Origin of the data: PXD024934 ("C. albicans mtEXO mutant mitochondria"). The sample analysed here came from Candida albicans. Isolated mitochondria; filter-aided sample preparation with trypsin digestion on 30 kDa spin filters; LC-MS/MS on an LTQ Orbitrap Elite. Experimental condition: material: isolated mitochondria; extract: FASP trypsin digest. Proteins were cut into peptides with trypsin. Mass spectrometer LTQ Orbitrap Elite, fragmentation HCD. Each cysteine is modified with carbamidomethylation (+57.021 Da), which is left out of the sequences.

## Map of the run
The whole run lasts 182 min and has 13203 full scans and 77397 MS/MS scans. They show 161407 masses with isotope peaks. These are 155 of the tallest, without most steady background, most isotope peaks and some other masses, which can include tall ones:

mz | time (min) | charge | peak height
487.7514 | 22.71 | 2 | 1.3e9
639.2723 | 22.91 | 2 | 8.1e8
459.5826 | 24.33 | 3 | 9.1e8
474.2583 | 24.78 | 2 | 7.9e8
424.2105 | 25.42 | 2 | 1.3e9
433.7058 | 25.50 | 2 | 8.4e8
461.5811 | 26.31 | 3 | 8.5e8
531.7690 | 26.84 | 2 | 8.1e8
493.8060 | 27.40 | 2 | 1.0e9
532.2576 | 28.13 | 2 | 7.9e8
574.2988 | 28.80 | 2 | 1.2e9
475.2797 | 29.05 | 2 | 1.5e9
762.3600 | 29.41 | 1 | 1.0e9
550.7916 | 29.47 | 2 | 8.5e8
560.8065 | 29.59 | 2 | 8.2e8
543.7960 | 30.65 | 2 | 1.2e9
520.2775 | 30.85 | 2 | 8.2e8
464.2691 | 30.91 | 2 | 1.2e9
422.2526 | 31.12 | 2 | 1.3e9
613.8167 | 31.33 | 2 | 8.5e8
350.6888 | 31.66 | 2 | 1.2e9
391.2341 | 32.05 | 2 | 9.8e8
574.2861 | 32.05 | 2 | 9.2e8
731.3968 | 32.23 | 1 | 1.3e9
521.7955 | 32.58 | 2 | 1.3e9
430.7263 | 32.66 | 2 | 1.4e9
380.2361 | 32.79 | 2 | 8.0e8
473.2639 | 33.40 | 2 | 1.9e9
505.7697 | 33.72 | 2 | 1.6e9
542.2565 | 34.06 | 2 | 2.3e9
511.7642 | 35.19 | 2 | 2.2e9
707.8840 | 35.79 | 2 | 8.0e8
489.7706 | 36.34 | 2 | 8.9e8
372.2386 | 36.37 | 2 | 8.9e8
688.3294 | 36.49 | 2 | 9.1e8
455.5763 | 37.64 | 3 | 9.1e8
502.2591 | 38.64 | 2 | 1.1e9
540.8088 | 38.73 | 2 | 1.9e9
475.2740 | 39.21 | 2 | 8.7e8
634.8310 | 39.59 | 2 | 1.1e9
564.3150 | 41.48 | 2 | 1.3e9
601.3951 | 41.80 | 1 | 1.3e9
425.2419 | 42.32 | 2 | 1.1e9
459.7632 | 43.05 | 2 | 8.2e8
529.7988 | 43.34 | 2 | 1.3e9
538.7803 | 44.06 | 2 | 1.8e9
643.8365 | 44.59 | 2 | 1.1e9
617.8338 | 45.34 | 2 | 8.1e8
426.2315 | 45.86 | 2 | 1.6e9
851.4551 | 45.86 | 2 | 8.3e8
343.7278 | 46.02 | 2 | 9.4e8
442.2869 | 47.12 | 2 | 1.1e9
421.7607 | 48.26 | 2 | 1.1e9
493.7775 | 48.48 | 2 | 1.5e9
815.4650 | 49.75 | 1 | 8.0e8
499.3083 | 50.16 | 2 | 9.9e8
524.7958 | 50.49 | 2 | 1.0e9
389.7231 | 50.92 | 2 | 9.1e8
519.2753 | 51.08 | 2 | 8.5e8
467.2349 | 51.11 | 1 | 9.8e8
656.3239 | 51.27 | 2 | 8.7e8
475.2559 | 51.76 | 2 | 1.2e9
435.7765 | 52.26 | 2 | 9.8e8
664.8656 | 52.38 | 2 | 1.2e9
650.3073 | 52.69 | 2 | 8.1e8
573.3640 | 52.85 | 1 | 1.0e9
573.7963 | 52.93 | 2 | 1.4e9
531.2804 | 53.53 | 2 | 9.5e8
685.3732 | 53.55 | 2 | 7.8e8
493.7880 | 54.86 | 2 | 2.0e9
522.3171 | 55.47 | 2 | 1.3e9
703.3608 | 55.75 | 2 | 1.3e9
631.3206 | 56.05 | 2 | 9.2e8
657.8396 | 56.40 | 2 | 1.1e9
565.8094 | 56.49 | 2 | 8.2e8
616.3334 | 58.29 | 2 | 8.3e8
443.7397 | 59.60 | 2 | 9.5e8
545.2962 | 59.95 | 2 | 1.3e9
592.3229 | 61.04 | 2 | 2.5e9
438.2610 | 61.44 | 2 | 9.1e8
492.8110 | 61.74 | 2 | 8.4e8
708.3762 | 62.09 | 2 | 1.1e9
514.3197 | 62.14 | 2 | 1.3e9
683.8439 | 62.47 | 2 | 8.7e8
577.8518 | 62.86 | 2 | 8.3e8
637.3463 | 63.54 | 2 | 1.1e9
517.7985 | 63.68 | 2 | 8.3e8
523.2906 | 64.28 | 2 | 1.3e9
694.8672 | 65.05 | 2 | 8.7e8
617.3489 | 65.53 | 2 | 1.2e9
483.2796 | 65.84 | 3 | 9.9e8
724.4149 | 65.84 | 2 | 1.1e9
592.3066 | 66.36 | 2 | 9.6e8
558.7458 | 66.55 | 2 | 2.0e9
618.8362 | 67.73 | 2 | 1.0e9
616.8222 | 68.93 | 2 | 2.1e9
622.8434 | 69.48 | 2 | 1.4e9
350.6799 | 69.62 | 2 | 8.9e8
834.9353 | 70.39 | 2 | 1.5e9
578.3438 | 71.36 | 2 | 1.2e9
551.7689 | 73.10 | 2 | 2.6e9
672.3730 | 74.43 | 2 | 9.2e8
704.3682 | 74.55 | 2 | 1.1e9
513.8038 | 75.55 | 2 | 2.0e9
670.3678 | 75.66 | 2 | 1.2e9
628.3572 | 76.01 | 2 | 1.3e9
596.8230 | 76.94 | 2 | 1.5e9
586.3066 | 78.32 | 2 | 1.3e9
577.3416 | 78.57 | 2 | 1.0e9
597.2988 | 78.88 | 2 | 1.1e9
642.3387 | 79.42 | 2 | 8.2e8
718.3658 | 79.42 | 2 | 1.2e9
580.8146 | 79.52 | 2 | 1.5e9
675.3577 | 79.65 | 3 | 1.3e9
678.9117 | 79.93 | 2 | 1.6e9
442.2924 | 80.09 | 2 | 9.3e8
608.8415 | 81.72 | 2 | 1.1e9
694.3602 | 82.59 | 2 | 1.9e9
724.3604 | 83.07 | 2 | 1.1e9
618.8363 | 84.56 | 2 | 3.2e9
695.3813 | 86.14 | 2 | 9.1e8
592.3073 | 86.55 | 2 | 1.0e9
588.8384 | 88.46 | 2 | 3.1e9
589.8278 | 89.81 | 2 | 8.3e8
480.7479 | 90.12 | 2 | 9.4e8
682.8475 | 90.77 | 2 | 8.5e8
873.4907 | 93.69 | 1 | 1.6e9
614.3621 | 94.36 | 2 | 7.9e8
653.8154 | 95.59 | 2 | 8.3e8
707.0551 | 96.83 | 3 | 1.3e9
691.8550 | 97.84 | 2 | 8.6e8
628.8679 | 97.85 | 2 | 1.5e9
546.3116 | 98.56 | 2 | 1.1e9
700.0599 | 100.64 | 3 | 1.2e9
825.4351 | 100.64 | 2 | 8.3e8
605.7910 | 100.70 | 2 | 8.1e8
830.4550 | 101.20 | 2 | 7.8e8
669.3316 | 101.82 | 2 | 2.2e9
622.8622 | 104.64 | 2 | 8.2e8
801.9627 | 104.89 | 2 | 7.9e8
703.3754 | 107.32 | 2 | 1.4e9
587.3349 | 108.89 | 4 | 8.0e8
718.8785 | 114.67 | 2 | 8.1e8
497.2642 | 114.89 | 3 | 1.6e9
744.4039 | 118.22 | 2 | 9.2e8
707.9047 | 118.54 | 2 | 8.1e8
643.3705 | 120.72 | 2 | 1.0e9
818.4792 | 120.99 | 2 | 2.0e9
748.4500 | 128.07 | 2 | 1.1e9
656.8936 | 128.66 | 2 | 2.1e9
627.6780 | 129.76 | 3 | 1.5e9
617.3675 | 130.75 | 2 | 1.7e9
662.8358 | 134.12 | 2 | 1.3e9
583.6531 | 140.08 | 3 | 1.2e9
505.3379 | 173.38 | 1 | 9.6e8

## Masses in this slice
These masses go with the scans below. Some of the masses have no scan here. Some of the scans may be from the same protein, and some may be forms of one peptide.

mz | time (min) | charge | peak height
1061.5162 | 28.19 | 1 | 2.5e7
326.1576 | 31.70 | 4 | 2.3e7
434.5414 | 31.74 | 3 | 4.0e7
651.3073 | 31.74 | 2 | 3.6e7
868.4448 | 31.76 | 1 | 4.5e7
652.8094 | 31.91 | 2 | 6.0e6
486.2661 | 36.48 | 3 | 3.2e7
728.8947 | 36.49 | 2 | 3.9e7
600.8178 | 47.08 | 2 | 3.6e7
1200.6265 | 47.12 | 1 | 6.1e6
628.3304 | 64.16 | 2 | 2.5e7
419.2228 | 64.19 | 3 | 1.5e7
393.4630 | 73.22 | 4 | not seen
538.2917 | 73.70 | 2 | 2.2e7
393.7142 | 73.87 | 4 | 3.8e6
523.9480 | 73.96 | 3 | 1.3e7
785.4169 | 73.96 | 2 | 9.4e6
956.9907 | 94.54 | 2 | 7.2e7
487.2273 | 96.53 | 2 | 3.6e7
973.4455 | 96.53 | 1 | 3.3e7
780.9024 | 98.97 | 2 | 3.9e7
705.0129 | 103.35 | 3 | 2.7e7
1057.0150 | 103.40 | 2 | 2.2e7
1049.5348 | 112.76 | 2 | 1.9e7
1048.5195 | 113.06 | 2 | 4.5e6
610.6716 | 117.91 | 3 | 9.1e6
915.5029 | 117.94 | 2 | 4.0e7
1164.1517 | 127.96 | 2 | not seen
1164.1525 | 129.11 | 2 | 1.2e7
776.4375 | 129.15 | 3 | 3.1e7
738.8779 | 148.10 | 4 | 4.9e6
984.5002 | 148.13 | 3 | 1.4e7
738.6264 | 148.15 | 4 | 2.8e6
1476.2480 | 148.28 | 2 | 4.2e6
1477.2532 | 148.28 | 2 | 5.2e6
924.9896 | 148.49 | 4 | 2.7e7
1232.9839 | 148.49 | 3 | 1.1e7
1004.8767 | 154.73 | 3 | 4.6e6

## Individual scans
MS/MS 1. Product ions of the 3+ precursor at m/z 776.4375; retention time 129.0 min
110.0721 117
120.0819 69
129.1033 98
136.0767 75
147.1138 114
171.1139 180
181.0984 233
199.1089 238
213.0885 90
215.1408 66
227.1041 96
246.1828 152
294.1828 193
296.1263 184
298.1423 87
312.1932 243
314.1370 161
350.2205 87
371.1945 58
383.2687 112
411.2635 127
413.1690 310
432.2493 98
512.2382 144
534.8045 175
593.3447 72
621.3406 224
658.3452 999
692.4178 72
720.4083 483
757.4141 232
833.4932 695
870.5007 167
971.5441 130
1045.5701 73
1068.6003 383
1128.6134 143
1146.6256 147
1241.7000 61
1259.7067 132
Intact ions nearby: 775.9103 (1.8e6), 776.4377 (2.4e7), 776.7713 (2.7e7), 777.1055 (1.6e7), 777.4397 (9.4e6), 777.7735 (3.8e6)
Candidate peptides:
  LEQLHVIPDTLPTLVPEADVK, 99%
Source protein: Large ribosomal subunit protein mL38 (CAALFM_C203560CA, Q5AHD3)
Ions assigned:
y6+	658.3452
b7+	833.4932
b6+	720.4083
y10+	1068.6003
internal-PEAD	413.1690
internal-TLP	312.1932
internal-PT	199.1089
internal-PT-H2O	181.0984
y7+	757.4141
b5+	621.3406
internal-TLP-H2O	294.1828
internal-PDT-H2O	296.1263
internal-PT-CO	171.1139
y10++	534.8045
y8+	870.5007
internal-PDT	314.1370
y2+	246.1828
b10+	1146.6256
internal-PEADV	512.2382
b10-H2O+	1128.6134
b11+	1259.7067
y9+	971.5441
internal-PTLV	411.2635
Imm-H	110.0721
y1+	147.1138
y4+	432.2493
y1-H2O+	129.1033
internal-PE	227.1041
internal-PD	213.0885
internal-PEA	298.1423
internal-LHV	350.2205
b9+	1045.5701
a6+	692.4178
a5+	593.3447
a2+	215.1408
b11-H2O+	1241.7000
b3+	371.1945

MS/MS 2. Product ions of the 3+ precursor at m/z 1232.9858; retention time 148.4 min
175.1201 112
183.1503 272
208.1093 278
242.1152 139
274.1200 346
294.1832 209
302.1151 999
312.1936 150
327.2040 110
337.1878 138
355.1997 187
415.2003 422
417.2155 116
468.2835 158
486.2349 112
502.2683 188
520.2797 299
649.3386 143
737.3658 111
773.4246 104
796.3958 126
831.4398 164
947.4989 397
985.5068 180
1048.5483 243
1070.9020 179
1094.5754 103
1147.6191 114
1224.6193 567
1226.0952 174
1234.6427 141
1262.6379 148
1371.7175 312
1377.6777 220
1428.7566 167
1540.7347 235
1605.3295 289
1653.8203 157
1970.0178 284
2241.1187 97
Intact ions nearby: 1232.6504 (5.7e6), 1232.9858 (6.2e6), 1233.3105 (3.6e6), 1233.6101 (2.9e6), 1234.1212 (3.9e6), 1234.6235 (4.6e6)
Candidate peptides:
  DWIAPGSILPTFAVEKPPVVQVQEFDKVEGNER selected as M+2, 60%
  something unlisted, 40%
Source protein: Large ribosomal subunit protein mL38 (CAALFM_C203560CA, Q5AHD3), if the peptide is right
Ions assigned:
b2+	302.1151
b3+	415.2003
a2+	274.1200
y24++	1371.7175
y17+	1970.0178
internal-PPV	294.1832
internal-EKP	355.1997
y17++	985.5068
y7+	831.4398
internal-PGSIL	468.2835
internal-LPT	312.1936
internal-PGS	242.1152
internal-EKP-H2O	337.1878
internal-PTFA	417.2155
y1+	175.1201
b4+	486.2349
internal-VVQ	327.2040

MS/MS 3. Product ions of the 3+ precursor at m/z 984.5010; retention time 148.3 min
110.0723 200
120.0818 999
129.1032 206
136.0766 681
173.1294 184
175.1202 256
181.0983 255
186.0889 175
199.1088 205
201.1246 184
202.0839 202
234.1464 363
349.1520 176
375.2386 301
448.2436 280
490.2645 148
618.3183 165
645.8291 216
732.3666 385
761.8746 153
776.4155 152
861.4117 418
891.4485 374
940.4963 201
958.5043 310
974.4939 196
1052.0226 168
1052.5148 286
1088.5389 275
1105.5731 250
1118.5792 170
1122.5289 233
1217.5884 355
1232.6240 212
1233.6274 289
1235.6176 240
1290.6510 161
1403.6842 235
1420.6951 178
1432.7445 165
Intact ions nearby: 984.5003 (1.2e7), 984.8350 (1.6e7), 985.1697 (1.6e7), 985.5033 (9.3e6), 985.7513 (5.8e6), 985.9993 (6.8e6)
Candidate peptides:
  NSFSTTLHYALANVSLNNIDNTIDVSK, 99%
Source protein: Large ribosomal subunit protein mL38 (CAALFM_C203560CA, Q5AHD3)
Ions assigned:
Imm-F	120.0818
Imm-Y	136.0766
y8+	891.4485
y2+	234.1464
b11-H2O+	1217.5884
y11+ M+1	1233.6274
y4+	448.2436
b20++	1088.5389
b11+	1235.6176
b13-NH3+	1403.6842
b10+	1122.5289
y11+	1232.6240
y1-H2O+	129.1032
b2+	202.0839
Imm-H	110.0723
b18++	974.4939
internal-SL-CO	173.1294
internal-SL	201.1246
b13+	1420.6951
b3+	349.1520
internal-AN	186.0889
y10+	1118.5792
b11++	618.3183
y13+	1432.7445
y7+	776.4155

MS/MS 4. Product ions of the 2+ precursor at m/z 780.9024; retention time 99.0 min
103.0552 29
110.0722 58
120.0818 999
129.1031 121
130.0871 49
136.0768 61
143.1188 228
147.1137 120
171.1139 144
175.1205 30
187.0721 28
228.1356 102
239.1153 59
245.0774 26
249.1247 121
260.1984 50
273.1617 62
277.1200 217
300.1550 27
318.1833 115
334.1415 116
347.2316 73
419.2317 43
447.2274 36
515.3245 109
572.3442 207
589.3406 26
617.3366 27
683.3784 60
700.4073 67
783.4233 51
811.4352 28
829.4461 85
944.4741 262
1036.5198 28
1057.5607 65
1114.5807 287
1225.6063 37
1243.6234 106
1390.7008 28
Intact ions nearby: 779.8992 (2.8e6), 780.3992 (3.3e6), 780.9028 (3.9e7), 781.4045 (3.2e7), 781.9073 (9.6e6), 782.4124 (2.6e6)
Candidate peptides:
  GLFEGIDEQGPASIK, 99%
Source protein: Large ribosomal subunit protein mL38 (CAALFM_C203560CA, Q5AHD3)
Ions assigned:
Imm-F	120.0818
y11+	1114.5807
y9+	944.4741
a2+	143.1188
internal-FE	277.1200
y6+	572.3442
b2+	171.1139
y1-H2O+	129.1031
internal-FE-CO	249.1247
y1+	147.1137
internal-FEG	334.1415
b3+	318.1833
y5+	515.3245
y12+	1243.6234
y8+	829.4461
y3+	347.2316
y7+	700.4073
y10+	1057.5607
y7-NH3+	683.3784
y2+	260.1984
y1-NH3+	130.0871
a4+	419.2317
y12-H2O+	1225.6063
b4+	447.2274
y8-H2O+	811.4352
y13+	1390.7008
internal-EG	187.0721
internal-EGI	300.1550
b6+	617.3366
a6+	589.3406
internal-DE	245.0774

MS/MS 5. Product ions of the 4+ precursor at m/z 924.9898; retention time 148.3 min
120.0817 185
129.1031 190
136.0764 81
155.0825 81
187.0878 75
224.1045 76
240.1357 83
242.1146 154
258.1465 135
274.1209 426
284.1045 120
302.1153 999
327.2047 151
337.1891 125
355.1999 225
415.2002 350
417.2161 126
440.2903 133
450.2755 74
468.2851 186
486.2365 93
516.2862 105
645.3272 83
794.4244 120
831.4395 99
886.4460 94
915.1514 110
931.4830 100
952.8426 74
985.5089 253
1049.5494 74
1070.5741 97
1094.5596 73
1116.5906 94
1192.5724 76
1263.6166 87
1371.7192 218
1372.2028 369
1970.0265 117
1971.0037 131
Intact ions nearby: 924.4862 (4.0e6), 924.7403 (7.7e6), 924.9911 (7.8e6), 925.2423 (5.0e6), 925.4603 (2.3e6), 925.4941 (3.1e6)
Candidate peptides:
  DWIAPGSILPTFAVEKPPVVQVQEFDKVEGNER selected as M+2, 60%
  something unlisted, 40%
Source protein: Large ribosomal subunit protein mL38 (CAALFM_C203560CA, Q5AHD3), if the peptide is right
Ions assigned:
b2+	302.1153
a2+	274.1209
b3+	415.2002
y17++	985.5089
internal-EKP	355.1999
y24++	1371.7192
internal-PGSIL	468.2851
Imm-F	120.0817
internal-PGS	242.1146
internal-VVQ	327.2047
internal-EK	258.1465
internal-PTFA	417.2161
internal-EKP-H2O	337.1891
b2-H2O+	284.1045
y17+	1970.0265
internal-PTFAV	516.2862
y7+	831.4395
y29+++	1070.5741
b4+	486.2365
internal-EK-H2O	240.1357
internal-PTFAVE	645.3272
internal-PG	155.0825
internal-PGS-H2O	224.1045
y18++	1049.5494

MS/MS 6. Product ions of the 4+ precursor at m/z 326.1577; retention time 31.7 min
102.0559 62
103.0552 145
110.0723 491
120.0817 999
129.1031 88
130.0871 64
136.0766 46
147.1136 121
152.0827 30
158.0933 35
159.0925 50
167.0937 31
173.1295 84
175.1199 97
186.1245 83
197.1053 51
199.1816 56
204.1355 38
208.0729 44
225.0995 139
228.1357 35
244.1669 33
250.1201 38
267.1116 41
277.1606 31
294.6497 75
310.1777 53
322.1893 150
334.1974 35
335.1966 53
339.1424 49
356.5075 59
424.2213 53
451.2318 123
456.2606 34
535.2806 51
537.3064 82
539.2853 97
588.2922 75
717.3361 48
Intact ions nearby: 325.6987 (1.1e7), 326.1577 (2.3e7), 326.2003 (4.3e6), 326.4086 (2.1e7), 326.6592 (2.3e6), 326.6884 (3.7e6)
Candidate peptides:
  FSHNVEHEFR, 99%
Source protein: Large ribosomal subunit protein mL38 (CAALFM_C203560CA, Q5AHD3)
Ions assigned:
Imm-F	120.0817
Imm-H	110.0723
y2+	322.1893
internal-SH	225.0995
y3+	451.2318
y1+	175.1199
y4++	294.6497
y4+	588.2922
Imm-E	102.0559
y8+++	356.5075
internal-SH-CO	197.1053
internal-SHN	339.1424
y5+	717.3361
internal-EH	267.1116
y1-NH3+	158.0933

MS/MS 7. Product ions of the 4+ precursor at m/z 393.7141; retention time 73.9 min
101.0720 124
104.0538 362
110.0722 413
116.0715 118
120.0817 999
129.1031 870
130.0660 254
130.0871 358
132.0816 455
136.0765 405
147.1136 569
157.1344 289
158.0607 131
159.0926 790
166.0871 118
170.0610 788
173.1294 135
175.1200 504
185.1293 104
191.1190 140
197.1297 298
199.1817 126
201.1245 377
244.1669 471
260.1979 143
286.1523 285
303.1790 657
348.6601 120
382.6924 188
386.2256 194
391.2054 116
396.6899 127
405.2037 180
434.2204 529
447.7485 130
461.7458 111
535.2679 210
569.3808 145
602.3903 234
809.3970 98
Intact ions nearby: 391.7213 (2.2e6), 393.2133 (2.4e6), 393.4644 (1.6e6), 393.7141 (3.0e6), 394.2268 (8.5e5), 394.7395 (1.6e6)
Candidate peptides:
  WKEHDLLLTMQR selected as M+2, 99%
Source protein: Large ribosomal subunit protein mL38 (CAALFM_C203560CA, Q5AHD3)
Ions assigned:
Imm-W	159.0926
y2+	303.1790
y3+	434.2204
y1+	175.1200
Imm-H	110.0722
Imm-M	104.0538
y2-NH3+	286.1523
y4+	535.2679
b6++	405.2037
b6-NH3++	396.6899
Imm-Q	101.0720
b5++	348.6601
b7++	461.7458
b6+	809.3970

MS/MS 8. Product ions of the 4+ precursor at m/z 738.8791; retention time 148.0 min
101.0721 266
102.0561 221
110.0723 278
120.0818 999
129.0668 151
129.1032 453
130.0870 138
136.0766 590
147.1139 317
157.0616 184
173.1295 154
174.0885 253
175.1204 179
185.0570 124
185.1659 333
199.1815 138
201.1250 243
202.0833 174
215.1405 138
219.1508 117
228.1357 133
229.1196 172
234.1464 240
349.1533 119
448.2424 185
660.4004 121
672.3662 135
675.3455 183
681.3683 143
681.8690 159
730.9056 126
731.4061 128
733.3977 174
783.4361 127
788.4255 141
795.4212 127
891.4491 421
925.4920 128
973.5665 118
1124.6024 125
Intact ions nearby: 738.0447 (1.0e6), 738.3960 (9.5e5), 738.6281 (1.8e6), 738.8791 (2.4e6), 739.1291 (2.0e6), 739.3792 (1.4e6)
Candidate peptides:
  NSFSTTLHYALANVSLNNIDNTIDVSK selected as M+1, 55%
  something unlisted, 45%
Source protein: Large ribosomal subunit protein mL38 (CAALFM_C203560CA, Q5AHD3), if the peptide is right
Ions assigned:
Imm-F	120.0818
Imm-Y	136.0766
y1-H2O+	129.1032
y8+	891.4491
y1+	147.1139
Imm-H	110.0723
a2+	174.0885
internal-SL	201.1250
y2+	234.1464
y4+	448.2424
b2+	202.0833
internal-ID	229.1196
internal-SL-CO	173.1295
y1-NH3+	130.0870
internal-TL	215.1405
internal-LN	228.1357
b2-NH3+	185.0570
b3+	349.1533

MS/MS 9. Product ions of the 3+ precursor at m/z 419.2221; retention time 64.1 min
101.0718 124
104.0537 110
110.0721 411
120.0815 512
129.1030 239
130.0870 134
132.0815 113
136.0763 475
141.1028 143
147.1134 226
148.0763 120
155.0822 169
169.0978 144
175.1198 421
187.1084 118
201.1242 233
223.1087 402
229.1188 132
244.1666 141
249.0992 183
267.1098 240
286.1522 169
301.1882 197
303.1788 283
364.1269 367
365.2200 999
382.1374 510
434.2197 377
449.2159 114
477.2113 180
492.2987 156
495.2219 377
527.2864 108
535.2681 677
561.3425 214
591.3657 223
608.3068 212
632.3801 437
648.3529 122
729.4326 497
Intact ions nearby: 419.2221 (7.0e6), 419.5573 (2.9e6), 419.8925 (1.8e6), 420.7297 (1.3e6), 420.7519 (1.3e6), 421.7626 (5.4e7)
Candidate peptides:
  EHDLLLTMQR, 99%
Source protein: Large ribosomal subunit protein mL38 (CAALFM_C203560CA, Q5AHD3)
Ions assigned:
y4+	535.2681
b3+	382.1374
y1+	175.1198
Imm-H	110.0721
y3+	434.2197
b4+	495.2219
b3-H2O+	364.1269
y2+	303.1788
b2+	267.1098
internal-DL-CO	201.1242
b5+	608.3068
b2-H2O+	249.0992
b4-H2O+	477.2113
y2-NH3+	286.1522
internal-DL	229.1188
Imm-Q	101.0718
y5+	648.3529
Imm-M	104.0537

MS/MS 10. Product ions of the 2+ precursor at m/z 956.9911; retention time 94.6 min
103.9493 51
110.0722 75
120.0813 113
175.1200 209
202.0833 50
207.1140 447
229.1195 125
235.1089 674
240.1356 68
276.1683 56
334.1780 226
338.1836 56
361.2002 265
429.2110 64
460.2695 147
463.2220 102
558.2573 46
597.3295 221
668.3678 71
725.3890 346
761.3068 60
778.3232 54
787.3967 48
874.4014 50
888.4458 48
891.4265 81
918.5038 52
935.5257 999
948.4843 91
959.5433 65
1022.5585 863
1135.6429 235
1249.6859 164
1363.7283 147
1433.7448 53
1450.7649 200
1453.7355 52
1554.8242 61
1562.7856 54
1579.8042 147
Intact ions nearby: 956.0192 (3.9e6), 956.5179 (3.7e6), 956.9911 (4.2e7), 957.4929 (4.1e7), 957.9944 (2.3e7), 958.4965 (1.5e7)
Candidate peptides:
  SFVESNNLSPIGAHVWR, 99%
Source protein: Large ribosomal subunit protein mL38 (CAALFM_C203560CA, Q5AHD3)
Ions assigned:
y8+	935.5257
y9+	1022.5585
b2+	235.1089
a2+	207.1140
y6+	725.3890
y2+	361.2002
y10+	1135.6429
b3+	334.1780
y4+	597.3295
y1+	175.1200
y13+	1450.7649
y11+	1249.6859
y14+	1579.8042
y3+	460.2695
y12+	1363.7283
internal-VE	229.1195
Imm-F	120.0813
b4+	463.2220
p-NH3++	948.4843
b8+	891.4265
Imm-H	110.0722
y5+	668.3678
internal-SNNL	429.2110
y14-NH3+	1562.7856
y13-NH3+	1433.7448
y8-NH3+	918.5038
b8-NH3+	874.4014
internal-SN	202.0833

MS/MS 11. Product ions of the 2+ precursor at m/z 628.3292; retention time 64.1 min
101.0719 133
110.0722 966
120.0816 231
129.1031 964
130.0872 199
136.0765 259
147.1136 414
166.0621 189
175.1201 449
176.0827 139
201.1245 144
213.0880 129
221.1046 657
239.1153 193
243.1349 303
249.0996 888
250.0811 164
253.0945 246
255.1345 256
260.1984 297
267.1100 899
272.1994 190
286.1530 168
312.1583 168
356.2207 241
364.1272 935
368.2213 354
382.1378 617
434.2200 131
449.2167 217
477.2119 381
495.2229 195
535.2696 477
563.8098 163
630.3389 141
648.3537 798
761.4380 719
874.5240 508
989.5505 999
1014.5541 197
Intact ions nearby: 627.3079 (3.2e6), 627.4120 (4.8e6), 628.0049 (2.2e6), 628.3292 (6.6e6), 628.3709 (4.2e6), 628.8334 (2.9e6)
The same neutral mass as scan 9, in a different charge state and at about the same time. The peaks in common include scan 9's b2+, b3+, b4+, y1+, y3+, y4+ and y5+.
Candidate peptides:
  EHDLLLTMQR, 99%
Source protein: Large ribosomal subunit protein mL38 (CAALFM_C203560CA, Q5AHD3)
Ions assigned:
y8+	989.5505
Imm-H	110.0722
b3-H2O+	364.1272
b2+	267.1100
b2-H2O+	249.0996
y5+	648.3537
y6+	761.4380
b3+	382.1378
y7+	874.5240
y4+	535.2696
y1+	175.1201
b4-H2O+	477.2119
internal-HD	253.0945
b4+	495.2229
a2+	239.1153
y2-NH3+	286.1530
y9++	563.8098
y5-H2O+	630.3389
Imm-Q	101.0719
y3+	434.2200

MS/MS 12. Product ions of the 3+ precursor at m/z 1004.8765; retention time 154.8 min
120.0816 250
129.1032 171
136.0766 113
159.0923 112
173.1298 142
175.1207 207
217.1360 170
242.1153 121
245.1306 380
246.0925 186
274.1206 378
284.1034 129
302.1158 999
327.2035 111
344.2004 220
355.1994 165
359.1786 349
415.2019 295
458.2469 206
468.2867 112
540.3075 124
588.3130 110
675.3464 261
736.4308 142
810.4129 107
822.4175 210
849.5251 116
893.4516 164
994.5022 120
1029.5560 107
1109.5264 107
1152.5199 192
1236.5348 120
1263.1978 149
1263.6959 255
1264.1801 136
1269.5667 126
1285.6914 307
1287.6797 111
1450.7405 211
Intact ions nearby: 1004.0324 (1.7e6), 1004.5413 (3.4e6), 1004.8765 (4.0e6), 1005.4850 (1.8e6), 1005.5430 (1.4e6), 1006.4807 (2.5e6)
Candidate peptides:
  DWIAPGSILPTFAVEKPPVVQVQEFDK selected as M+2, 60%
  something unlisted, 40%
Source protein: Large ribosomal subunit protein mL38 (CAALFM_C203560CA, Q5AHD3), if the peptide is right
Ions assigned:
b2+	302.1158
a2+	274.1206
y11+	1285.6914
b3+	415.2019
y23++ M+1	1263.6959
Imm-F	120.0816
b8-H2O+	822.4175
y1-H2O+	129.1032
internal-EKP	355.1994
y7+	893.4516
y23++	1263.1978
b2-H2O+	284.1034
internal-PGS	242.1153
Imm-W	159.0923
internal-PGSIL	468.2867
internal-VVQ	327.2035
y18++	1029.5560

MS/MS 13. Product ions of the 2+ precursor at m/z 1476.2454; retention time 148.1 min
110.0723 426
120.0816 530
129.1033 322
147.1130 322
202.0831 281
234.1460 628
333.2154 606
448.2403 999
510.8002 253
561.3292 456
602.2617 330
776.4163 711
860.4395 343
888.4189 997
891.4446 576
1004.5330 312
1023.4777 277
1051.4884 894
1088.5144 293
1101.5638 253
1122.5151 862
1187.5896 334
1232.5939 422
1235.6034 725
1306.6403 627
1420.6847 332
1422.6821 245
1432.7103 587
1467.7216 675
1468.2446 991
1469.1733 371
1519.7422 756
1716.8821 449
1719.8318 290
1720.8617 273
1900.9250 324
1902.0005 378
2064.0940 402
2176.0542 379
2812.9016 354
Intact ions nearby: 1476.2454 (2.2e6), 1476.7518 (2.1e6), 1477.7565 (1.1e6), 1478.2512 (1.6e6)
Same neutral mass as scan 3, at another charge and at about the same time. The peaks in common include scan 3's b2+, b10+, b11+, b13+, y2+, y4+, y7+ and y8+.
Candidate peptides:
  NSFSTTLHYALANVSLNNIDNTIDVSK, 99%
Source protein: Large ribosomal subunit protein mL38 (CAALFM_C203560CA, Q5AHD3)
Ions assigned:
y4+	448.2403
b8+	888.4189
b9+	1051.4884
b10+	1122.5151
b14+	1519.7422
b11+	1235.6034
y7+	776.4163
p-NH3++	1467.7216
y2+	234.1460
b12+	1306.6403
y3+	333.2154
y13+	1432.7103
y8+	891.4446
Imm-F	120.0816
y5+	561.3292
y16+	1716.8821
Imm-H	110.0723
y11+	1232.5939
y19+	2064.0940
b20+	2176.0542
b16++	860.4395
b22-NH3++	1187.5896
b13+	1420.6847
y1-H2O+	129.1033
y1+	147.1130
y9+	1004.5330
b2+	202.0831
y10-NH3+	1101.5638

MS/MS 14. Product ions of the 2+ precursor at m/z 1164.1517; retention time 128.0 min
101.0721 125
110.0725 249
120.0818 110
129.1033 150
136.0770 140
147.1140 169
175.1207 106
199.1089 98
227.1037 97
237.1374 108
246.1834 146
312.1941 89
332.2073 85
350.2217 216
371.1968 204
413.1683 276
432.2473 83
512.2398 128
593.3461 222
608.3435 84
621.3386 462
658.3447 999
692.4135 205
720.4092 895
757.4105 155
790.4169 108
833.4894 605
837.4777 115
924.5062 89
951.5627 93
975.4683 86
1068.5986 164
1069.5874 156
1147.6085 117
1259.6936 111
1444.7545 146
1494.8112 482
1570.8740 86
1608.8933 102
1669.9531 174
The same neutral mass as scan 1, in a different charge state. The peaks in common include that scan's b7+, b11+, y1+, y2+, y4+, y6+, y7+ and y10+.
Candidate peptides:
  LEQLHVIPDTLPTLVPEADVK, 99%
Source protein: Large ribosomal subunit protein mL38 (CAALFM_C203560CA, Q5AHD3)
Ions assigned:
y6+	658.3447
b6+	720.4092
b7+	833.4894
y14+	1494.8112
b5+	621.3386
internal-PEAD	413.1683
Imm-H	110.0725
a5+	593.3461
internal-LHV	350.2217
a6+	692.4135
b3+	371.1968
b15+	1669.9531
y1+	147.1140
y10+	1068.5986
y7+	757.4105
y1-H2O+	129.1033
y2+	246.1834
internal-PEADV	512.2398
Imm-Q	101.0721
b11+	1259.6936
internal-HV	237.1374
internal-PT	199.1089
internal-PE	227.1037
internal-TLP	312.1941
b14+	1570.8740
y4+	432.2473

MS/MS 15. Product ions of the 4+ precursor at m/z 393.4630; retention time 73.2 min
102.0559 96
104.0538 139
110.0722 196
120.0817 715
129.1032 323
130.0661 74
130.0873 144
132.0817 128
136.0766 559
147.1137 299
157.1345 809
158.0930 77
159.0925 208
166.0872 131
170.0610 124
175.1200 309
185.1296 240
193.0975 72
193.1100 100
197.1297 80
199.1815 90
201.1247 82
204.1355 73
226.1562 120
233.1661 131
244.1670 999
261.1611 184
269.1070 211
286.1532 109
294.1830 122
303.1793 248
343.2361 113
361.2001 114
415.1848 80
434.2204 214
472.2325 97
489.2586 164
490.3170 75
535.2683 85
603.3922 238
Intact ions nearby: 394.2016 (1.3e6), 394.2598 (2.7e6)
Candidate peptides:
  WKEHDLLLTMQR selected as M+1, 90%
Source protein: Large ribosomal subunit protein mL38 (CAALFM_C203560CA, Q5AHD3)
Ions assigned:
y1+	175.1200
y2+	303.1793
y3+	434.2204
Imm-W	159.0925
Imm-H	110.0722
Imm-M	104.0538
y2-NH3+	286.1532
Imm-E	102.0559
y4+	535.2683
b2++	158.0930

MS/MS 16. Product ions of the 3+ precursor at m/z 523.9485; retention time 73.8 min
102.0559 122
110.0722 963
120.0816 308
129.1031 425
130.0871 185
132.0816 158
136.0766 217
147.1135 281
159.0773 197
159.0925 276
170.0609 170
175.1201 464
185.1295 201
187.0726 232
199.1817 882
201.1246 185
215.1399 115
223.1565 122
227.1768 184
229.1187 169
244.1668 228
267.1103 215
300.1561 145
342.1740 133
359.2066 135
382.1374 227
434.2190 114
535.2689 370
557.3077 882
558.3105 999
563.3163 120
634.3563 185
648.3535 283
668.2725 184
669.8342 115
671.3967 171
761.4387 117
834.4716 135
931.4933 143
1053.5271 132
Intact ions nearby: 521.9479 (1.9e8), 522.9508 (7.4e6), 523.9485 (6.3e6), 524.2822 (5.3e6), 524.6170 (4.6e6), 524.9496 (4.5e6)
Relative to scan 9, the neutral mass is about 314.18 Da heavier. The peaks in common include that scan's y1+, y3+, y4+ and y5+.
Candidate peptides:
  WKEHDLLLTMQR, 90%
Source protein: Large ribosomal subunit protein mL38 (CAALFM_C203560CA, Q5AHD3)
Ions assigned:
Imm-H	110.0722
y1+	175.1201
y4+	535.2689
y5+	648.3535
Imm-W	159.0925
internal-EHD	382.1374
Imm-E	102.0559
y6+	761.4387
y3+	434.2190

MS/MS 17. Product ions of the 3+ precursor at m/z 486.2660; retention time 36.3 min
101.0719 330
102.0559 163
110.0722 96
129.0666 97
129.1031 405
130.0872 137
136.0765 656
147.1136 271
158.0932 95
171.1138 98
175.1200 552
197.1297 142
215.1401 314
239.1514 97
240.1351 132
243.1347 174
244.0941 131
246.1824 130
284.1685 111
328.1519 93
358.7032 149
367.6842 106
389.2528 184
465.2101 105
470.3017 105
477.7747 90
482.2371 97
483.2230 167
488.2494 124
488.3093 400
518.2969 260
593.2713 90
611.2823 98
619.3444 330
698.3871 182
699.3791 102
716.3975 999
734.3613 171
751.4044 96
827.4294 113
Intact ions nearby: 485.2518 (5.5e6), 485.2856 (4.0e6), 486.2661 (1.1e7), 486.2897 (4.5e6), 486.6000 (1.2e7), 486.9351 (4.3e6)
Candidate peptides:
  QKNELQPTEITR, 90%
Source protein: Large ribosomal subunit protein mL38 (CAALFM_C203560CA, Q5AHD3)
Ions assigned:
y6+	716.3975
y1+	175.1200
a1+	101.0719
y5+	619.3444
internal-IT	215.1401
y4+	518.2969
y3+	389.2528
y6-H2O+	698.3871
internal-EL	243.1347
b4-NH3+	483.2230
Imm-E	102.0559
y6++	358.7032
internal-IT-H2O	197.1297
b2-NH3+	240.1351
internal-NE	244.0941
y7-NH3+	827.4294
b2-H2O+	239.1514
b4-H2O+	482.2371
y1-NH3+	158.0932
internal-PTE	328.1519

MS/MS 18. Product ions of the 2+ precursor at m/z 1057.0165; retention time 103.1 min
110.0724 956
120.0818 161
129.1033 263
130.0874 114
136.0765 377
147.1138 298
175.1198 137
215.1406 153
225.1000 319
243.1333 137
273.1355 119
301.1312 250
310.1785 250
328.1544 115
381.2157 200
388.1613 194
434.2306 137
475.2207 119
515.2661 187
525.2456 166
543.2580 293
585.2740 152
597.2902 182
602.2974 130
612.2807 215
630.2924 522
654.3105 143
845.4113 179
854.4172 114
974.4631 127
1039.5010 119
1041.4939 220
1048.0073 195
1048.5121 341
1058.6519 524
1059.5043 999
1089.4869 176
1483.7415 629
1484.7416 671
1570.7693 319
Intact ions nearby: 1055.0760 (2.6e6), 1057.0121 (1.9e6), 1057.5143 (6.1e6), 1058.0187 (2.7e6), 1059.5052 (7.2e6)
Candidate peptides:
  EIYHSPIAIDETFSEAYK, 99%
Source protein: Large ribosomal subunit protein mL38 (CAALFM_C203560CA, Q5AHD3)
Ions assigned:
Imm-H	110.0724
y13+ M+1	1484.7416
y13+	1483.7415
b5+	630.2924
Imm-Y	136.0765
p-NH3++	1048.5121
internal-HS	225.1000
y14+	1570.7693
y1+	147.1138
b4+	543.2580
y1-H2O+	129.1033
internal-YH	301.1312
y2+	310.1785
b5-H2O+	612.2807
y3+	381.2157
p-H2O++	1048.0073
internal-YHS	388.1613
a4+	515.2661
y5+	597.2902
y7+	845.4113
y9+	1089.4869
b4-H2O+	525.2456
Imm-F	120.0818
a2+	215.1406
b2+	243.1333
a5+	602.2974
y8+	974.4631
internal-YH-CO	273.1355
y1-NH3+	130.0874
y15++	854.4172

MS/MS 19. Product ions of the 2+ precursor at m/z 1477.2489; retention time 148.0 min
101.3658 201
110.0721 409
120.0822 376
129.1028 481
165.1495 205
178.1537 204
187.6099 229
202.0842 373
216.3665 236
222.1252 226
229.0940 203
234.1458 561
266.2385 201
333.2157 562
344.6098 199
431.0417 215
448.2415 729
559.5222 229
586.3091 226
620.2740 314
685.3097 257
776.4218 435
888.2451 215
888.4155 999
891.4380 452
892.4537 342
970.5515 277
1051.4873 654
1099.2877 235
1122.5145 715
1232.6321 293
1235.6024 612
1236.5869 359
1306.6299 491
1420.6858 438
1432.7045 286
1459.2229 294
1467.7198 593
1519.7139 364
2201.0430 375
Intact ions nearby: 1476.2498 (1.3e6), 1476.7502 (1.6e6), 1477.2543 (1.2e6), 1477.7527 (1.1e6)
Candidate peptides:
  NSFSTTLHYALANVSLNNIDNTIDVSK selected as M+2, 95%
Source protein: Large ribosomal subunit protein mL38 (CAALFM_C203560CA, Q5AHD3)
Ions assigned:
b8+	888.4155
y4+	448.2415
b10+	1122.5145
b9+	1051.4873
b11+	1235.6024
p-NH3++	1467.7198
y3+	333.2157
y2+	234.1458
b12+	1306.6299
y1-H2O+	129.1028
y8+	891.4380
b13+	1420.6858
y7+	776.4218
Imm-H	110.0721
Imm-F	120.0822
b2+	202.0842
b6-H2O+	620.2740
y11+	1232.6321
y13+	1432.7045
internal-NN	229.0940

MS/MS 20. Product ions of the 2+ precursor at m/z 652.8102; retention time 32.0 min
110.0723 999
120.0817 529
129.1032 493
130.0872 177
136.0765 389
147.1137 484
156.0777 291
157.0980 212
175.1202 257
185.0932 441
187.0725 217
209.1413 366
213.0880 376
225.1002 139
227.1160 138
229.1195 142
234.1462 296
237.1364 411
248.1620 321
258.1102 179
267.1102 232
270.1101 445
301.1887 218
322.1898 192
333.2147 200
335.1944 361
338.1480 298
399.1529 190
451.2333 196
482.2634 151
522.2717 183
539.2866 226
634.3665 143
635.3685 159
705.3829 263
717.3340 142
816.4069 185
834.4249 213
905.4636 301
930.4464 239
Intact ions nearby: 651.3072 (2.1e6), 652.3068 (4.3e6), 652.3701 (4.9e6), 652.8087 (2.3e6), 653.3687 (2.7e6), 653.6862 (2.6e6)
Candidate peptides:
  FSHNVEHEFR selected as M+3, 85%
  something unlisted, 15%
Source protein: Large ribosomal subunit protein mL38 (CAALFM_C203560CA, Q5AHD3)
Ions assigned:
Imm-H	110.0723
Imm-F	120.0817
y1+	175.1202
y7+	930.4464
y3+	451.2333
y2+	322.1898
y6+	816.4069
y5+	717.3340

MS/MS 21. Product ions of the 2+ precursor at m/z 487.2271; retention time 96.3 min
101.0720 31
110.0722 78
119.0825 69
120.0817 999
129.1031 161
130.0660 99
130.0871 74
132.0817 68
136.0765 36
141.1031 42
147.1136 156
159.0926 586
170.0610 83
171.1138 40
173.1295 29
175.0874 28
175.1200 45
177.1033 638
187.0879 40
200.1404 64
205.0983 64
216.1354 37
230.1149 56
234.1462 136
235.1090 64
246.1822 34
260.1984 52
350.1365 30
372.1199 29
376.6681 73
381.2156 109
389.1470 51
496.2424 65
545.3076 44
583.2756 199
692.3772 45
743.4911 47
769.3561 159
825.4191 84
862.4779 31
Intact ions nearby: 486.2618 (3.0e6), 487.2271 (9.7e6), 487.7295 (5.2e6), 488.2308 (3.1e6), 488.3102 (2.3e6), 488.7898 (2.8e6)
Candidate peptides:
  GFWSDFSK, 99%
Source protein: Large ribosomal subunit protein mL38 (CAALFM_C203560CA, Q5AHD3)
Ions assigned:
Imm-F	120.0817
a2+	177.1033
Imm-W	159.0926
y5+	583.2756
y1-H2O+	129.1031
y6+	769.3561
y1+	147.1136
y2+	234.1462
y3+	381.2156
y1-NH3+	130.0871
y6-NH3++	376.6681
y4+	496.2424
internal-FS	235.1090
b2+	205.0983
internal-WSD	389.1470
b2-H2O+	187.0879
y2-H2O+	216.1354
internal-SDF	350.1365

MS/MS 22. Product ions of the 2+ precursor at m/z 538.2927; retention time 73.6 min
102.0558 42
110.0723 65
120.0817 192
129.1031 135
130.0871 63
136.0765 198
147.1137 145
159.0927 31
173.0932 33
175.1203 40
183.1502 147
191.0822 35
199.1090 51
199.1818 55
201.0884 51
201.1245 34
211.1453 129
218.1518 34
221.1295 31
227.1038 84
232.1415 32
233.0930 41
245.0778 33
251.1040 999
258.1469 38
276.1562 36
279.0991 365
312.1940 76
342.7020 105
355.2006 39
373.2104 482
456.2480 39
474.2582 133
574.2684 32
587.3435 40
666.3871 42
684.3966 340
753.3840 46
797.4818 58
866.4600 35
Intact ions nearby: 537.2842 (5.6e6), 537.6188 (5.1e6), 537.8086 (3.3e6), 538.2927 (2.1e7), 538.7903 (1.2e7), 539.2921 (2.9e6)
Candidate peptides:
  DYLPLTPEK, 99%
Source protein: Large ribosomal subunit protein mL38 (CAALFM_C203560CA, Q5AHD3)
Ions assigned:
a2+	251.1040
y3+	373.2104
b2+	279.0991
y6+	684.3966
Imm-Y	136.0765
internal-LP-CO	183.1502
y1+	147.1137
y1-H2O+	129.1031
y4+	474.2582
internal-LP	211.1453
y6++	342.7020
internal-PE	227.1038
internal-PLT	312.1940
y1-NH3+	130.0871
y7+	797.4818
internal-TP	199.1090
Imm-E	102.0558
y6-H2O+	666.3871
y5+	587.3435
y3-H2O+	355.2006
y4-H2O+	456.2480
y2-H2O+	258.1469
y2+	276.1562

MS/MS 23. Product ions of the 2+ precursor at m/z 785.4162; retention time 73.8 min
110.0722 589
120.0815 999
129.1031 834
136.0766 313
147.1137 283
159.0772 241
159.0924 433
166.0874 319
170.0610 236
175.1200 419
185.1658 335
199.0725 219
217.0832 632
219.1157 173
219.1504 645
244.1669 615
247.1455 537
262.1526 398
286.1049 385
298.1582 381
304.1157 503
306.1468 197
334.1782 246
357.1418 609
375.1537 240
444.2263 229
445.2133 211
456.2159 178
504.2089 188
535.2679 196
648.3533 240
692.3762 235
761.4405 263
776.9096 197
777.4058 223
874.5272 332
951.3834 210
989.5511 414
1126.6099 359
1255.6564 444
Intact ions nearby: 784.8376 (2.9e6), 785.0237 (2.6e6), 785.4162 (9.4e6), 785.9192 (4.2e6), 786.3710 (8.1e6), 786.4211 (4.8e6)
Same neutral mass as scan 16, at another charge and at about the same time. The peaks in common include that scan's y1+, y4+, y5+ and y6+.
Candidate peptides:
  WKEHDLLLTMQR, 99%
Source protein: Large ribosomal subunit protein mL38 (CAALFM_C203560CA, Q5AHD3)
Ions assigned:
Imm-H	110.0722
y10+	1255.6564
Imm-W	159.0924
y1+	175.1200
y8+	989.5511
b2-NH3+	298.1582
y9+	1126.6099
y7+	874.5272
y6+	761.4405
y5+	648.3533
y11++	692.3762
b3+	444.2263
p-NH3++ M+1	777.4058
p-NH3++	776.9096
y4+	535.2679

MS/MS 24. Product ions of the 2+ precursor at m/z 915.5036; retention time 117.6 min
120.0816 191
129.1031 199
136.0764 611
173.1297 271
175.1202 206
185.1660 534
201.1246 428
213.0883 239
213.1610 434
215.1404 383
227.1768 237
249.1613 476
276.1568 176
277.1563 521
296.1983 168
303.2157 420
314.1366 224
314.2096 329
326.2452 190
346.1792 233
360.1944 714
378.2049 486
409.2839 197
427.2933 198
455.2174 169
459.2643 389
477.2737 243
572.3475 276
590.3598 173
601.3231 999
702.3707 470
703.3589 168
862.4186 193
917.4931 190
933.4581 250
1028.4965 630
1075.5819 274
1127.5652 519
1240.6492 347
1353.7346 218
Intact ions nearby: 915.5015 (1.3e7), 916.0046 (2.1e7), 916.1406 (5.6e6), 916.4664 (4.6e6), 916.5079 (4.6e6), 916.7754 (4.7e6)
Candidate peptides:
  LYTVLLVNPDTPDLEK, 99%
Source protein: Large ribosomal subunit protein mL38 (CAALFM_C203560CA, Q5AHD3)
Ions assigned:
y5+	601.3231
b3-H2O+	360.1944
y9+	1028.4965
Imm-Y	136.0764
internal-VL-CO	185.1660
b2+	277.1563
y10+	1127.5652
b3+	378.2049
a2+	249.1613
y6+	702.3707
internal-VL	213.1610
internal-TV	201.1246
b4-H2O+	459.2643
y11+	1240.6492
internal-TVL	314.2096
b5-H2O+	572.3475
internal-TV-CO	173.1297
b4+	477.2737
internal-PD	213.0883
internal-LL	227.1768
internal-PDT	314.1366
y12+	1353.7346
y1-H2O+	129.1031
internal-TVLL	427.2933
internal-VLL	326.2452
y2+	276.1568
b5+	590.3598
internal-PDLE	455.2174
internal-TVL-H2O	296.1983

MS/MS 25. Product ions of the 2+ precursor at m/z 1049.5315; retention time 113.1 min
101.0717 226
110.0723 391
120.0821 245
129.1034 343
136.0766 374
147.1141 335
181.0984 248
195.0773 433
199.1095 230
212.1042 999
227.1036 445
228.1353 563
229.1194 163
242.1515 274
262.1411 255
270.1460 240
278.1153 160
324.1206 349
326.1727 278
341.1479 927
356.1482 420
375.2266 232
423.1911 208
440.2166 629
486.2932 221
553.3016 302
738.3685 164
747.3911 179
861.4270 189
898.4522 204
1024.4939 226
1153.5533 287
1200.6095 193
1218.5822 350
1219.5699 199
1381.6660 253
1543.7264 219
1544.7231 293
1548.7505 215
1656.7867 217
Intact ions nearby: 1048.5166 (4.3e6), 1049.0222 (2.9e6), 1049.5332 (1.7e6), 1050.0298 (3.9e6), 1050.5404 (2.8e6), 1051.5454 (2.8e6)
Candidate peptides:
  NPEVLYN(+0.98)IEYNSADVIDK selected as M+1, 65%
  NPEVLYNIEYNSADVIDK selected as M+2, 25%
Source protein: Large ribosomal subunit protein mL38 (CAALFM_C203560CA, Q5AHD3)
Ions assigned, assuming the first:
b2+	212.1042
b3+	341.1479
b4+	440.2166
internal-PE	227.1036
b2-NH3+	195.0773
Imm-Y	136.0766
b10-H2O+	1218.5822
b3-NH3+	324.1206
y1-H2O+	129.1034
y1+	147.1141
b5+	553.3016
y13+	1544.7231
y10+	1153.5533
internal-PEV	326.1727
y2+	262.1411
y12+	1381.6660
y3+	375.2266
internal-PE-CO	199.1095
y9+	1024.4939
b4-NH3+	423.1911
b10-NH3+	1219.5699
y7+	747.3911
internal-EV	229.1194
internal-YN	278.1153

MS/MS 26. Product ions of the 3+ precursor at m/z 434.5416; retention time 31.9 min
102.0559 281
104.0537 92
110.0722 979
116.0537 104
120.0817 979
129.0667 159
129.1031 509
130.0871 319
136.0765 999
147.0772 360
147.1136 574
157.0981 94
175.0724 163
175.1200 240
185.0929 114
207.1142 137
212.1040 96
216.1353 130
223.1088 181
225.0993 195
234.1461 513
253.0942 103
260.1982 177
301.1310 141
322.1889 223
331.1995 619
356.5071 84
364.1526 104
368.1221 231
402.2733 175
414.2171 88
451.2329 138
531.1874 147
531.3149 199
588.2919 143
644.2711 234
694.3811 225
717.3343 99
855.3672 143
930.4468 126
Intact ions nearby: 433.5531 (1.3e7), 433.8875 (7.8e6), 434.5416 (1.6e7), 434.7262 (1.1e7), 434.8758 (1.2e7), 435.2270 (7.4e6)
Same neutral mass as scan 6, in a different charge state and at about the same time. Recurring here: scan 6's y1+, y2+, y3+, y4+, y5+ and y8+++.
Candidate peptides:
  FSHNVEHEFR, 99%
Source protein: Large ribosomal subunit protein mL38 (CAALFM_C203560CA, Q5AHD3)
Ions assigned:
Imm-F	120.0817
Imm-H	110.0722
Imm-E	102.0559
y1+	175.1200
y2+	322.1889
y4+	588.2919
y3+	451.2329
a2+	207.1142
y7+	930.4468
y5+	717.3343
y8+++	356.5071
Probably co-isolated: IYHDDPNIPSK [z=3] - y1+ 147.1136, y2+ 234.1461, y3+ 331.1995, b3+ 414.2171, b5+ 644.2711, b7+ 855.3672

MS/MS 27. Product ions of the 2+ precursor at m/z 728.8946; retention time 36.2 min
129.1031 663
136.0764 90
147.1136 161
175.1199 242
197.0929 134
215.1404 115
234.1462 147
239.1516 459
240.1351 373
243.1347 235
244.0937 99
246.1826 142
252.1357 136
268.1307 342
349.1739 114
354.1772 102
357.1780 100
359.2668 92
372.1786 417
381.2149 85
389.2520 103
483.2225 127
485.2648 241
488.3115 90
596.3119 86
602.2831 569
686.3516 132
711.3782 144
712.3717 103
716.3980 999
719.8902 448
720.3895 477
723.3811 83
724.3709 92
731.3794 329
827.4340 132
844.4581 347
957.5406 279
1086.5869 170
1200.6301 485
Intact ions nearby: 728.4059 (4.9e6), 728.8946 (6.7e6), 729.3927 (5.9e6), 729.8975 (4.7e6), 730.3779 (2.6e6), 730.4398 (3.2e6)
The same neutral mass as scan 17, at another charge and at about the same time. The peaks in common include that scan's y1+, y3+ and y6+.
Candidate peptides:
  QKNELQPTEITR, 99%
Source protein: Large ribosomal subunit protein mL38 (CAALFM_C203560CA, Q5AHD3)
Ions assigned:
y6+	716.3980
y10+	1200.6301
p-NH3++	720.3895
b2-H2O+	239.1516
p-H2O++	719.8902
b2-NH3+	240.1351
y7+	844.4581
y8+	957.5406
y1+	175.1199
internal-EL	243.1347
y9+	1086.5869
y7-NH3+	827.4340
b4-NH3+	483.2225
internal-IT	215.1404
y3+	389.2520
b3-NH3+	354.1772
internal-NEL	357.1780
internal-NE	244.0937
b6-NH3+	724.3709
b5-NH3+	596.3119
b6-H2O+	723.3811

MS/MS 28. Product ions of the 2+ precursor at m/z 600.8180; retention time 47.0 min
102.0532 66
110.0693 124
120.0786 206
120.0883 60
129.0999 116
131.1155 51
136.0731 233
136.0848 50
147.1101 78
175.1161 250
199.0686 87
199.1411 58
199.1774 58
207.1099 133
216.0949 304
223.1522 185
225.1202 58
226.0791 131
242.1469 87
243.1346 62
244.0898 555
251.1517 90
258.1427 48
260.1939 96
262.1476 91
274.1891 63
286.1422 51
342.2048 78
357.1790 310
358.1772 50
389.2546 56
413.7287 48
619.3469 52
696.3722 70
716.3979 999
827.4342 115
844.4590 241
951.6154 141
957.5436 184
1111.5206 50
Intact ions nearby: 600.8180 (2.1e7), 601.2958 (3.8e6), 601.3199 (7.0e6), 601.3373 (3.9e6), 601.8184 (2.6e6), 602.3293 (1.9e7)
Relative to scan 27, the neutral mass is about 256.15 Da lighter. The peaks in common include scan 27's y3+, y6+, y7+ and y8+.
Candidate peptides:
  NELQPTEITR, 99%
Source protein: Large ribosomal subunit protein mL38 (CAALFM_C203560CA, Q5AHD3)
Ions assigned:
y6+	716.3979
b3+	357.1790
y7+	844.4590
y8+	957.5436
y7-NH3+	827.4342
internal-EL	243.1346
y3+	389.2546
y5+	619.3469
y7-H2O++	413.7287

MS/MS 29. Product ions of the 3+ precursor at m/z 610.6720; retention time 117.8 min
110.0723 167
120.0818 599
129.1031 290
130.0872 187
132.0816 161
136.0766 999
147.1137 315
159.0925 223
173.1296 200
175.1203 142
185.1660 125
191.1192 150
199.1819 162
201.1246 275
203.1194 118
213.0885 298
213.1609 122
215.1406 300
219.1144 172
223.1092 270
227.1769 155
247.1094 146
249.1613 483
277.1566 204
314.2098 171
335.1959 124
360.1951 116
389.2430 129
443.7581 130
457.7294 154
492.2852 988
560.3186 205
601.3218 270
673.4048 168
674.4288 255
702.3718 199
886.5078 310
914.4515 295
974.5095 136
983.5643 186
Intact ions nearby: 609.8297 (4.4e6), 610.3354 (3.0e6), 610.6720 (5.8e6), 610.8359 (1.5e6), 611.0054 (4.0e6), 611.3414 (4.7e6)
Same neutral mass as scan 24, at another charge and at about the same time. Recurring here: that scan's b2+, y5+ and y6+.
Candidate peptides:
  LYTVLLVNPDTPDLEK, 90%
Source protein: Large ribosomal subunit protein mL38 (CAALFM_C203560CA, Q5AHD3)
Ions assigned:
Imm-Y	136.0766
a2+	249.1613
y1+	147.1137
y8+	914.4515
y1-H2O+	129.1031
y5+	601.3218
b2+	277.1566
y6+	702.3718
y1-NH3+	130.0872
internal-TVL	314.2098
y8++	457.7294
y3+	389.2430
b3-H2O+	360.1951

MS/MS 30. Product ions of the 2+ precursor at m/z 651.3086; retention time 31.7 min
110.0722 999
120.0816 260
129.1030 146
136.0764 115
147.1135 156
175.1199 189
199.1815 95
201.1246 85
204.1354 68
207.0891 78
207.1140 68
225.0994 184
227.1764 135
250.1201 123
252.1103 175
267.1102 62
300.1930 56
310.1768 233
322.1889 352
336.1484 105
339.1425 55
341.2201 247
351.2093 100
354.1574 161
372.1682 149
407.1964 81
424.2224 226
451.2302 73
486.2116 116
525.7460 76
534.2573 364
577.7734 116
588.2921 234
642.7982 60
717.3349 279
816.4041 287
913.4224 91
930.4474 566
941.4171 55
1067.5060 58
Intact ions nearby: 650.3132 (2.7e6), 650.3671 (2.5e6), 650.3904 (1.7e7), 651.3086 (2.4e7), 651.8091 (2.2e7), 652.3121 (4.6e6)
The same neutral mass as scan 26, at another charge and at about the same time. The peaks in common include scan 26's y1+, y2+, y3+, y4+, y5+ and y7+.
Candidate peptides:
  FSHNVEHEFR, 99%
Source protein: Large ribosomal subunit protein mL38 (CAALFM_C203560CA, Q5AHD3)
Ions assigned:
Imm-H	110.0722
y7+	930.4474
y8++	534.2573
y2+	322.1889
y6+	816.4041
y5+	717.3349
Imm-F	120.0816
y4+	588.2921
y1+	175.1199
internal-SH	225.0994
internal-HN	252.1103
b3-H2O+	354.1574
b3+	372.1682
b4+	486.2116
y9++	577.7734
y7-NH3+	913.4224
internal-SH-H2O	207.0891
y8-NH3++	525.7460
y3+	451.2302
a2+	207.1140
internal-EH	267.1102
p-NH3++	642.7982
y8+	1067.5060
internal-SHN	339.1425

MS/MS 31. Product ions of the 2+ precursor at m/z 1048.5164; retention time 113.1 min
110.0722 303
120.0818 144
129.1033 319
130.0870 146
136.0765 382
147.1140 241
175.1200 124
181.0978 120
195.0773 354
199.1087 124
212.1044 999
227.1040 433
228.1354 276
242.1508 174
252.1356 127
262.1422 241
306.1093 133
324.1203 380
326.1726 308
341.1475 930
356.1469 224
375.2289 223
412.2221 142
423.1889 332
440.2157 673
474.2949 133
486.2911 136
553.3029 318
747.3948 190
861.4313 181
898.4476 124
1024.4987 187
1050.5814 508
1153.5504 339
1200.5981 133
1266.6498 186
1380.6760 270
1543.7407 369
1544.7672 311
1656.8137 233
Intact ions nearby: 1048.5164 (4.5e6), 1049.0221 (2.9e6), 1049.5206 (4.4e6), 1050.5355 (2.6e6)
Candidate peptides:
  NPEVLYNIEYNSADVIDK, 99%
Source protein: Large ribosomal subunit protein mL38 (CAALFM_C203560CA, Q5AHD3)
Ions assigned:
b2+	212.1044
b3+	341.1475
b4+	440.2157
internal-PE	227.1040
Imm-Y	136.0765
b3-NH3+	324.1203
y13+	1543.7407
b2-NH3+	195.0773
y10+	1153.5504
b4-NH3+	423.1889
y1-H2O+	129.1033
b5+	553.3029
internal-PEV	326.1726
internal-NI	228.1354
y12+	1380.6760
y1+	147.1140
y2+	262.1422
y14+	1656.8137
y3+	375.2289
y7+	747.3948
y9+	1024.4987
y8+	861.4313
y1-NH3+	130.0870
a4+	412.2221
y4+	474.2949
internal-PE-CO	199.1087

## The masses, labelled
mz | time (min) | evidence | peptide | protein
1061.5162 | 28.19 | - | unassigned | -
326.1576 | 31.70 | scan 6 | FSHNVEHEFR | Large ribosomal subunit protein mL38 (Q5AHD3)
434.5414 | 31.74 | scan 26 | FSHNVEHEFR | Large ribosomal subunit protein mL38 (Q5AHD3)
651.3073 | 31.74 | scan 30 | FSHNVEHEFR | Large ribosomal subunit protein mL38 (Q5AHD3)
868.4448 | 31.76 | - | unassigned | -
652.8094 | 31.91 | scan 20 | FSHNVEHEFR selected as M+3 | Large ribosomal subunit protein mL38 (Q5AHD3)
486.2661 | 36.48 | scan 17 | QKNELQPTEITR | Large ribosomal subunit protein mL38 (Q5AHD3)
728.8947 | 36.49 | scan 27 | QKNELQPTEITR | Large ribosomal subunit protein mL38 (Q5AHD3)
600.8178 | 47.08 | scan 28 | NELQPTEITR | Large ribosomal subunit protein mL38 (Q5AHD3)
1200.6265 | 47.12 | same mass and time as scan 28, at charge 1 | NELQPTEITR | Large ribosomal subunit protein mL38 (Q5AHD3)
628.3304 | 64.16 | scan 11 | EHDLLLTMQR | Large ribosomal subunit protein mL38 (Q5AHD3)
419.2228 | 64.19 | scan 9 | EHDLLLTMQR | Large ribosomal subunit protein mL38 (Q5AHD3)
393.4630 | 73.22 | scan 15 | WKEHDLLLTMQR selected as M+1 | Large ribosomal subunit protein mL38 (Q5AHD3)
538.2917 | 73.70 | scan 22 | DYLPLTPEK | Large ribosomal subunit protein mL38 (Q5AHD3)
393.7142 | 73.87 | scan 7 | WKEHDLLLTMQR selected as M+2 | Large ribosomal subunit protein mL38 (Q5AHD3)
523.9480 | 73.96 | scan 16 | WKEHDLLLTMQR | Large ribosomal subunit protein mL38 (Q5AHD3)
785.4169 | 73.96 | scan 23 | WKEHDLLLTMQR | Large ribosomal subunit protein mL38 (Q5AHD3)
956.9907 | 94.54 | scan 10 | SFVESNNLSPIGAHVWR | Large ribosomal subunit protein mL38 (Q5AHD3)
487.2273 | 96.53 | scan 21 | GFWSDFSK | Large ribosomal subunit protein mL38 (Q5AHD3)
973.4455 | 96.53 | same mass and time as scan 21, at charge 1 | GFWSDFSK | Large ribosomal subunit protein mL38 (Q5AHD3)
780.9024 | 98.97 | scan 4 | GLFEGIDEQGPASIK | Large ribosomal subunit protein mL38 (Q5AHD3)
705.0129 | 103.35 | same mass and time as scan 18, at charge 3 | EIYHSPIAIDETFSEAYK | Large ribosomal subunit protein mL38 (Q5AHD3)
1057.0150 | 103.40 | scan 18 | EIYHSPIAIDETFSEAYK | Large ribosomal subunit protein mL38 (Q5AHD3)
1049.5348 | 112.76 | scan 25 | NPEVLYN(+0.98)IEYNSADVIDK selected as M+1 (uncertain) | Large ribosomal subunit protein mL38 (Q5AHD3)
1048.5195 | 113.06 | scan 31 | NPEVLYNIEYNSADVIDK | Large ribosomal subunit protein mL38 (Q5AHD3)
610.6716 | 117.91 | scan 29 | LYTVLLVNPDTPDLEK | Large ribosomal subunit protein mL38 (Q5AHD3)
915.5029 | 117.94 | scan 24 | LYTVLLVNPDTPDLEK | Large ribosomal subunit protein mL38 (Q5AHD3)
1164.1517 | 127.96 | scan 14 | LEQLHVIPDTLPTLVPEADVK | Large ribosomal subunit protein mL38 (Q5AHD3)
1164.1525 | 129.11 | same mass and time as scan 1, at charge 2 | LEQLHVIPDTLPTLVPEADVK | Large ribosomal subunit protein mL38 (Q5AHD3)
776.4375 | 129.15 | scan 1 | LEQLHVIPDTLPTLVPEADVK | Large ribosomal subunit protein mL38 (Q5AHD3)
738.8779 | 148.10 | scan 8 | NSFSTTLHYALANVSLNNIDNTIDVSK selected as M+1 (uncertain) | Large ribosomal subunit protein mL38 (Q5AHD3), if the peptide is right
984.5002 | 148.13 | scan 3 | NSFSTTLHYALANVSLNNIDNTIDVSK | Large ribosomal subunit protein mL38 (Q5AHD3)
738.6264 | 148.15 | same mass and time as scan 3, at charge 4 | NSFSTTLHYALANVSLNNIDNTIDVSK | Large ribosomal subunit protein mL38 (Q5AHD3)
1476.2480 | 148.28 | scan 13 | NSFSTTLHYALANVSLNNIDNTIDVSK | Large ribosomal subunit protein mL38 (Q5AHD3)
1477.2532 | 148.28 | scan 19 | NSFSTTLHYALANVSLNNIDNTIDVSK selected as M+2 | Large ribosomal subunit protein mL38 (Q5AHD3)
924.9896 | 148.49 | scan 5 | DWIAPGSILPTFAVEKPPVVQVQEFDKVEGNER selected as M+2 (uncertain) | Large ribosomal subunit protein mL38 (Q5AHD3), if the peptide is right
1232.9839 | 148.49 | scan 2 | DWIAPGSILPTFAVEKPPVVQVQEFDKVEGNER selected as M+2 (uncertain) | Large ribosomal subunit protein mL38 (Q5AHD3), if the peptide is right
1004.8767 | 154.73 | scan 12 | DWIAPGSILPTFAVEKPPVVQVQEFDK selected as M+2 (uncertain) | Large ribosomal subunit protein mL38 (Q5AHD3), if the peptide is right

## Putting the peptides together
- Scans 1, 3, 4, 6, 7, 9, 10, 11, 13, 14, 15, 16, 17, 18, 19, 20, 21, 22, 23, 24, 25, 26, 27, 28, 29, 30 and 31: 14 peptides of Large ribosomal subunit protein mL38 (CAALFM_C203560CA, Q5AHD3). These scans cover residues 20-27, 42-56, 62-79, 128-145, 158-190, 193-202, 236-278, 290-298, 312-323 and 330-346 of its 378 residues. Scans 2, 5, 8 and 12 may belong here too.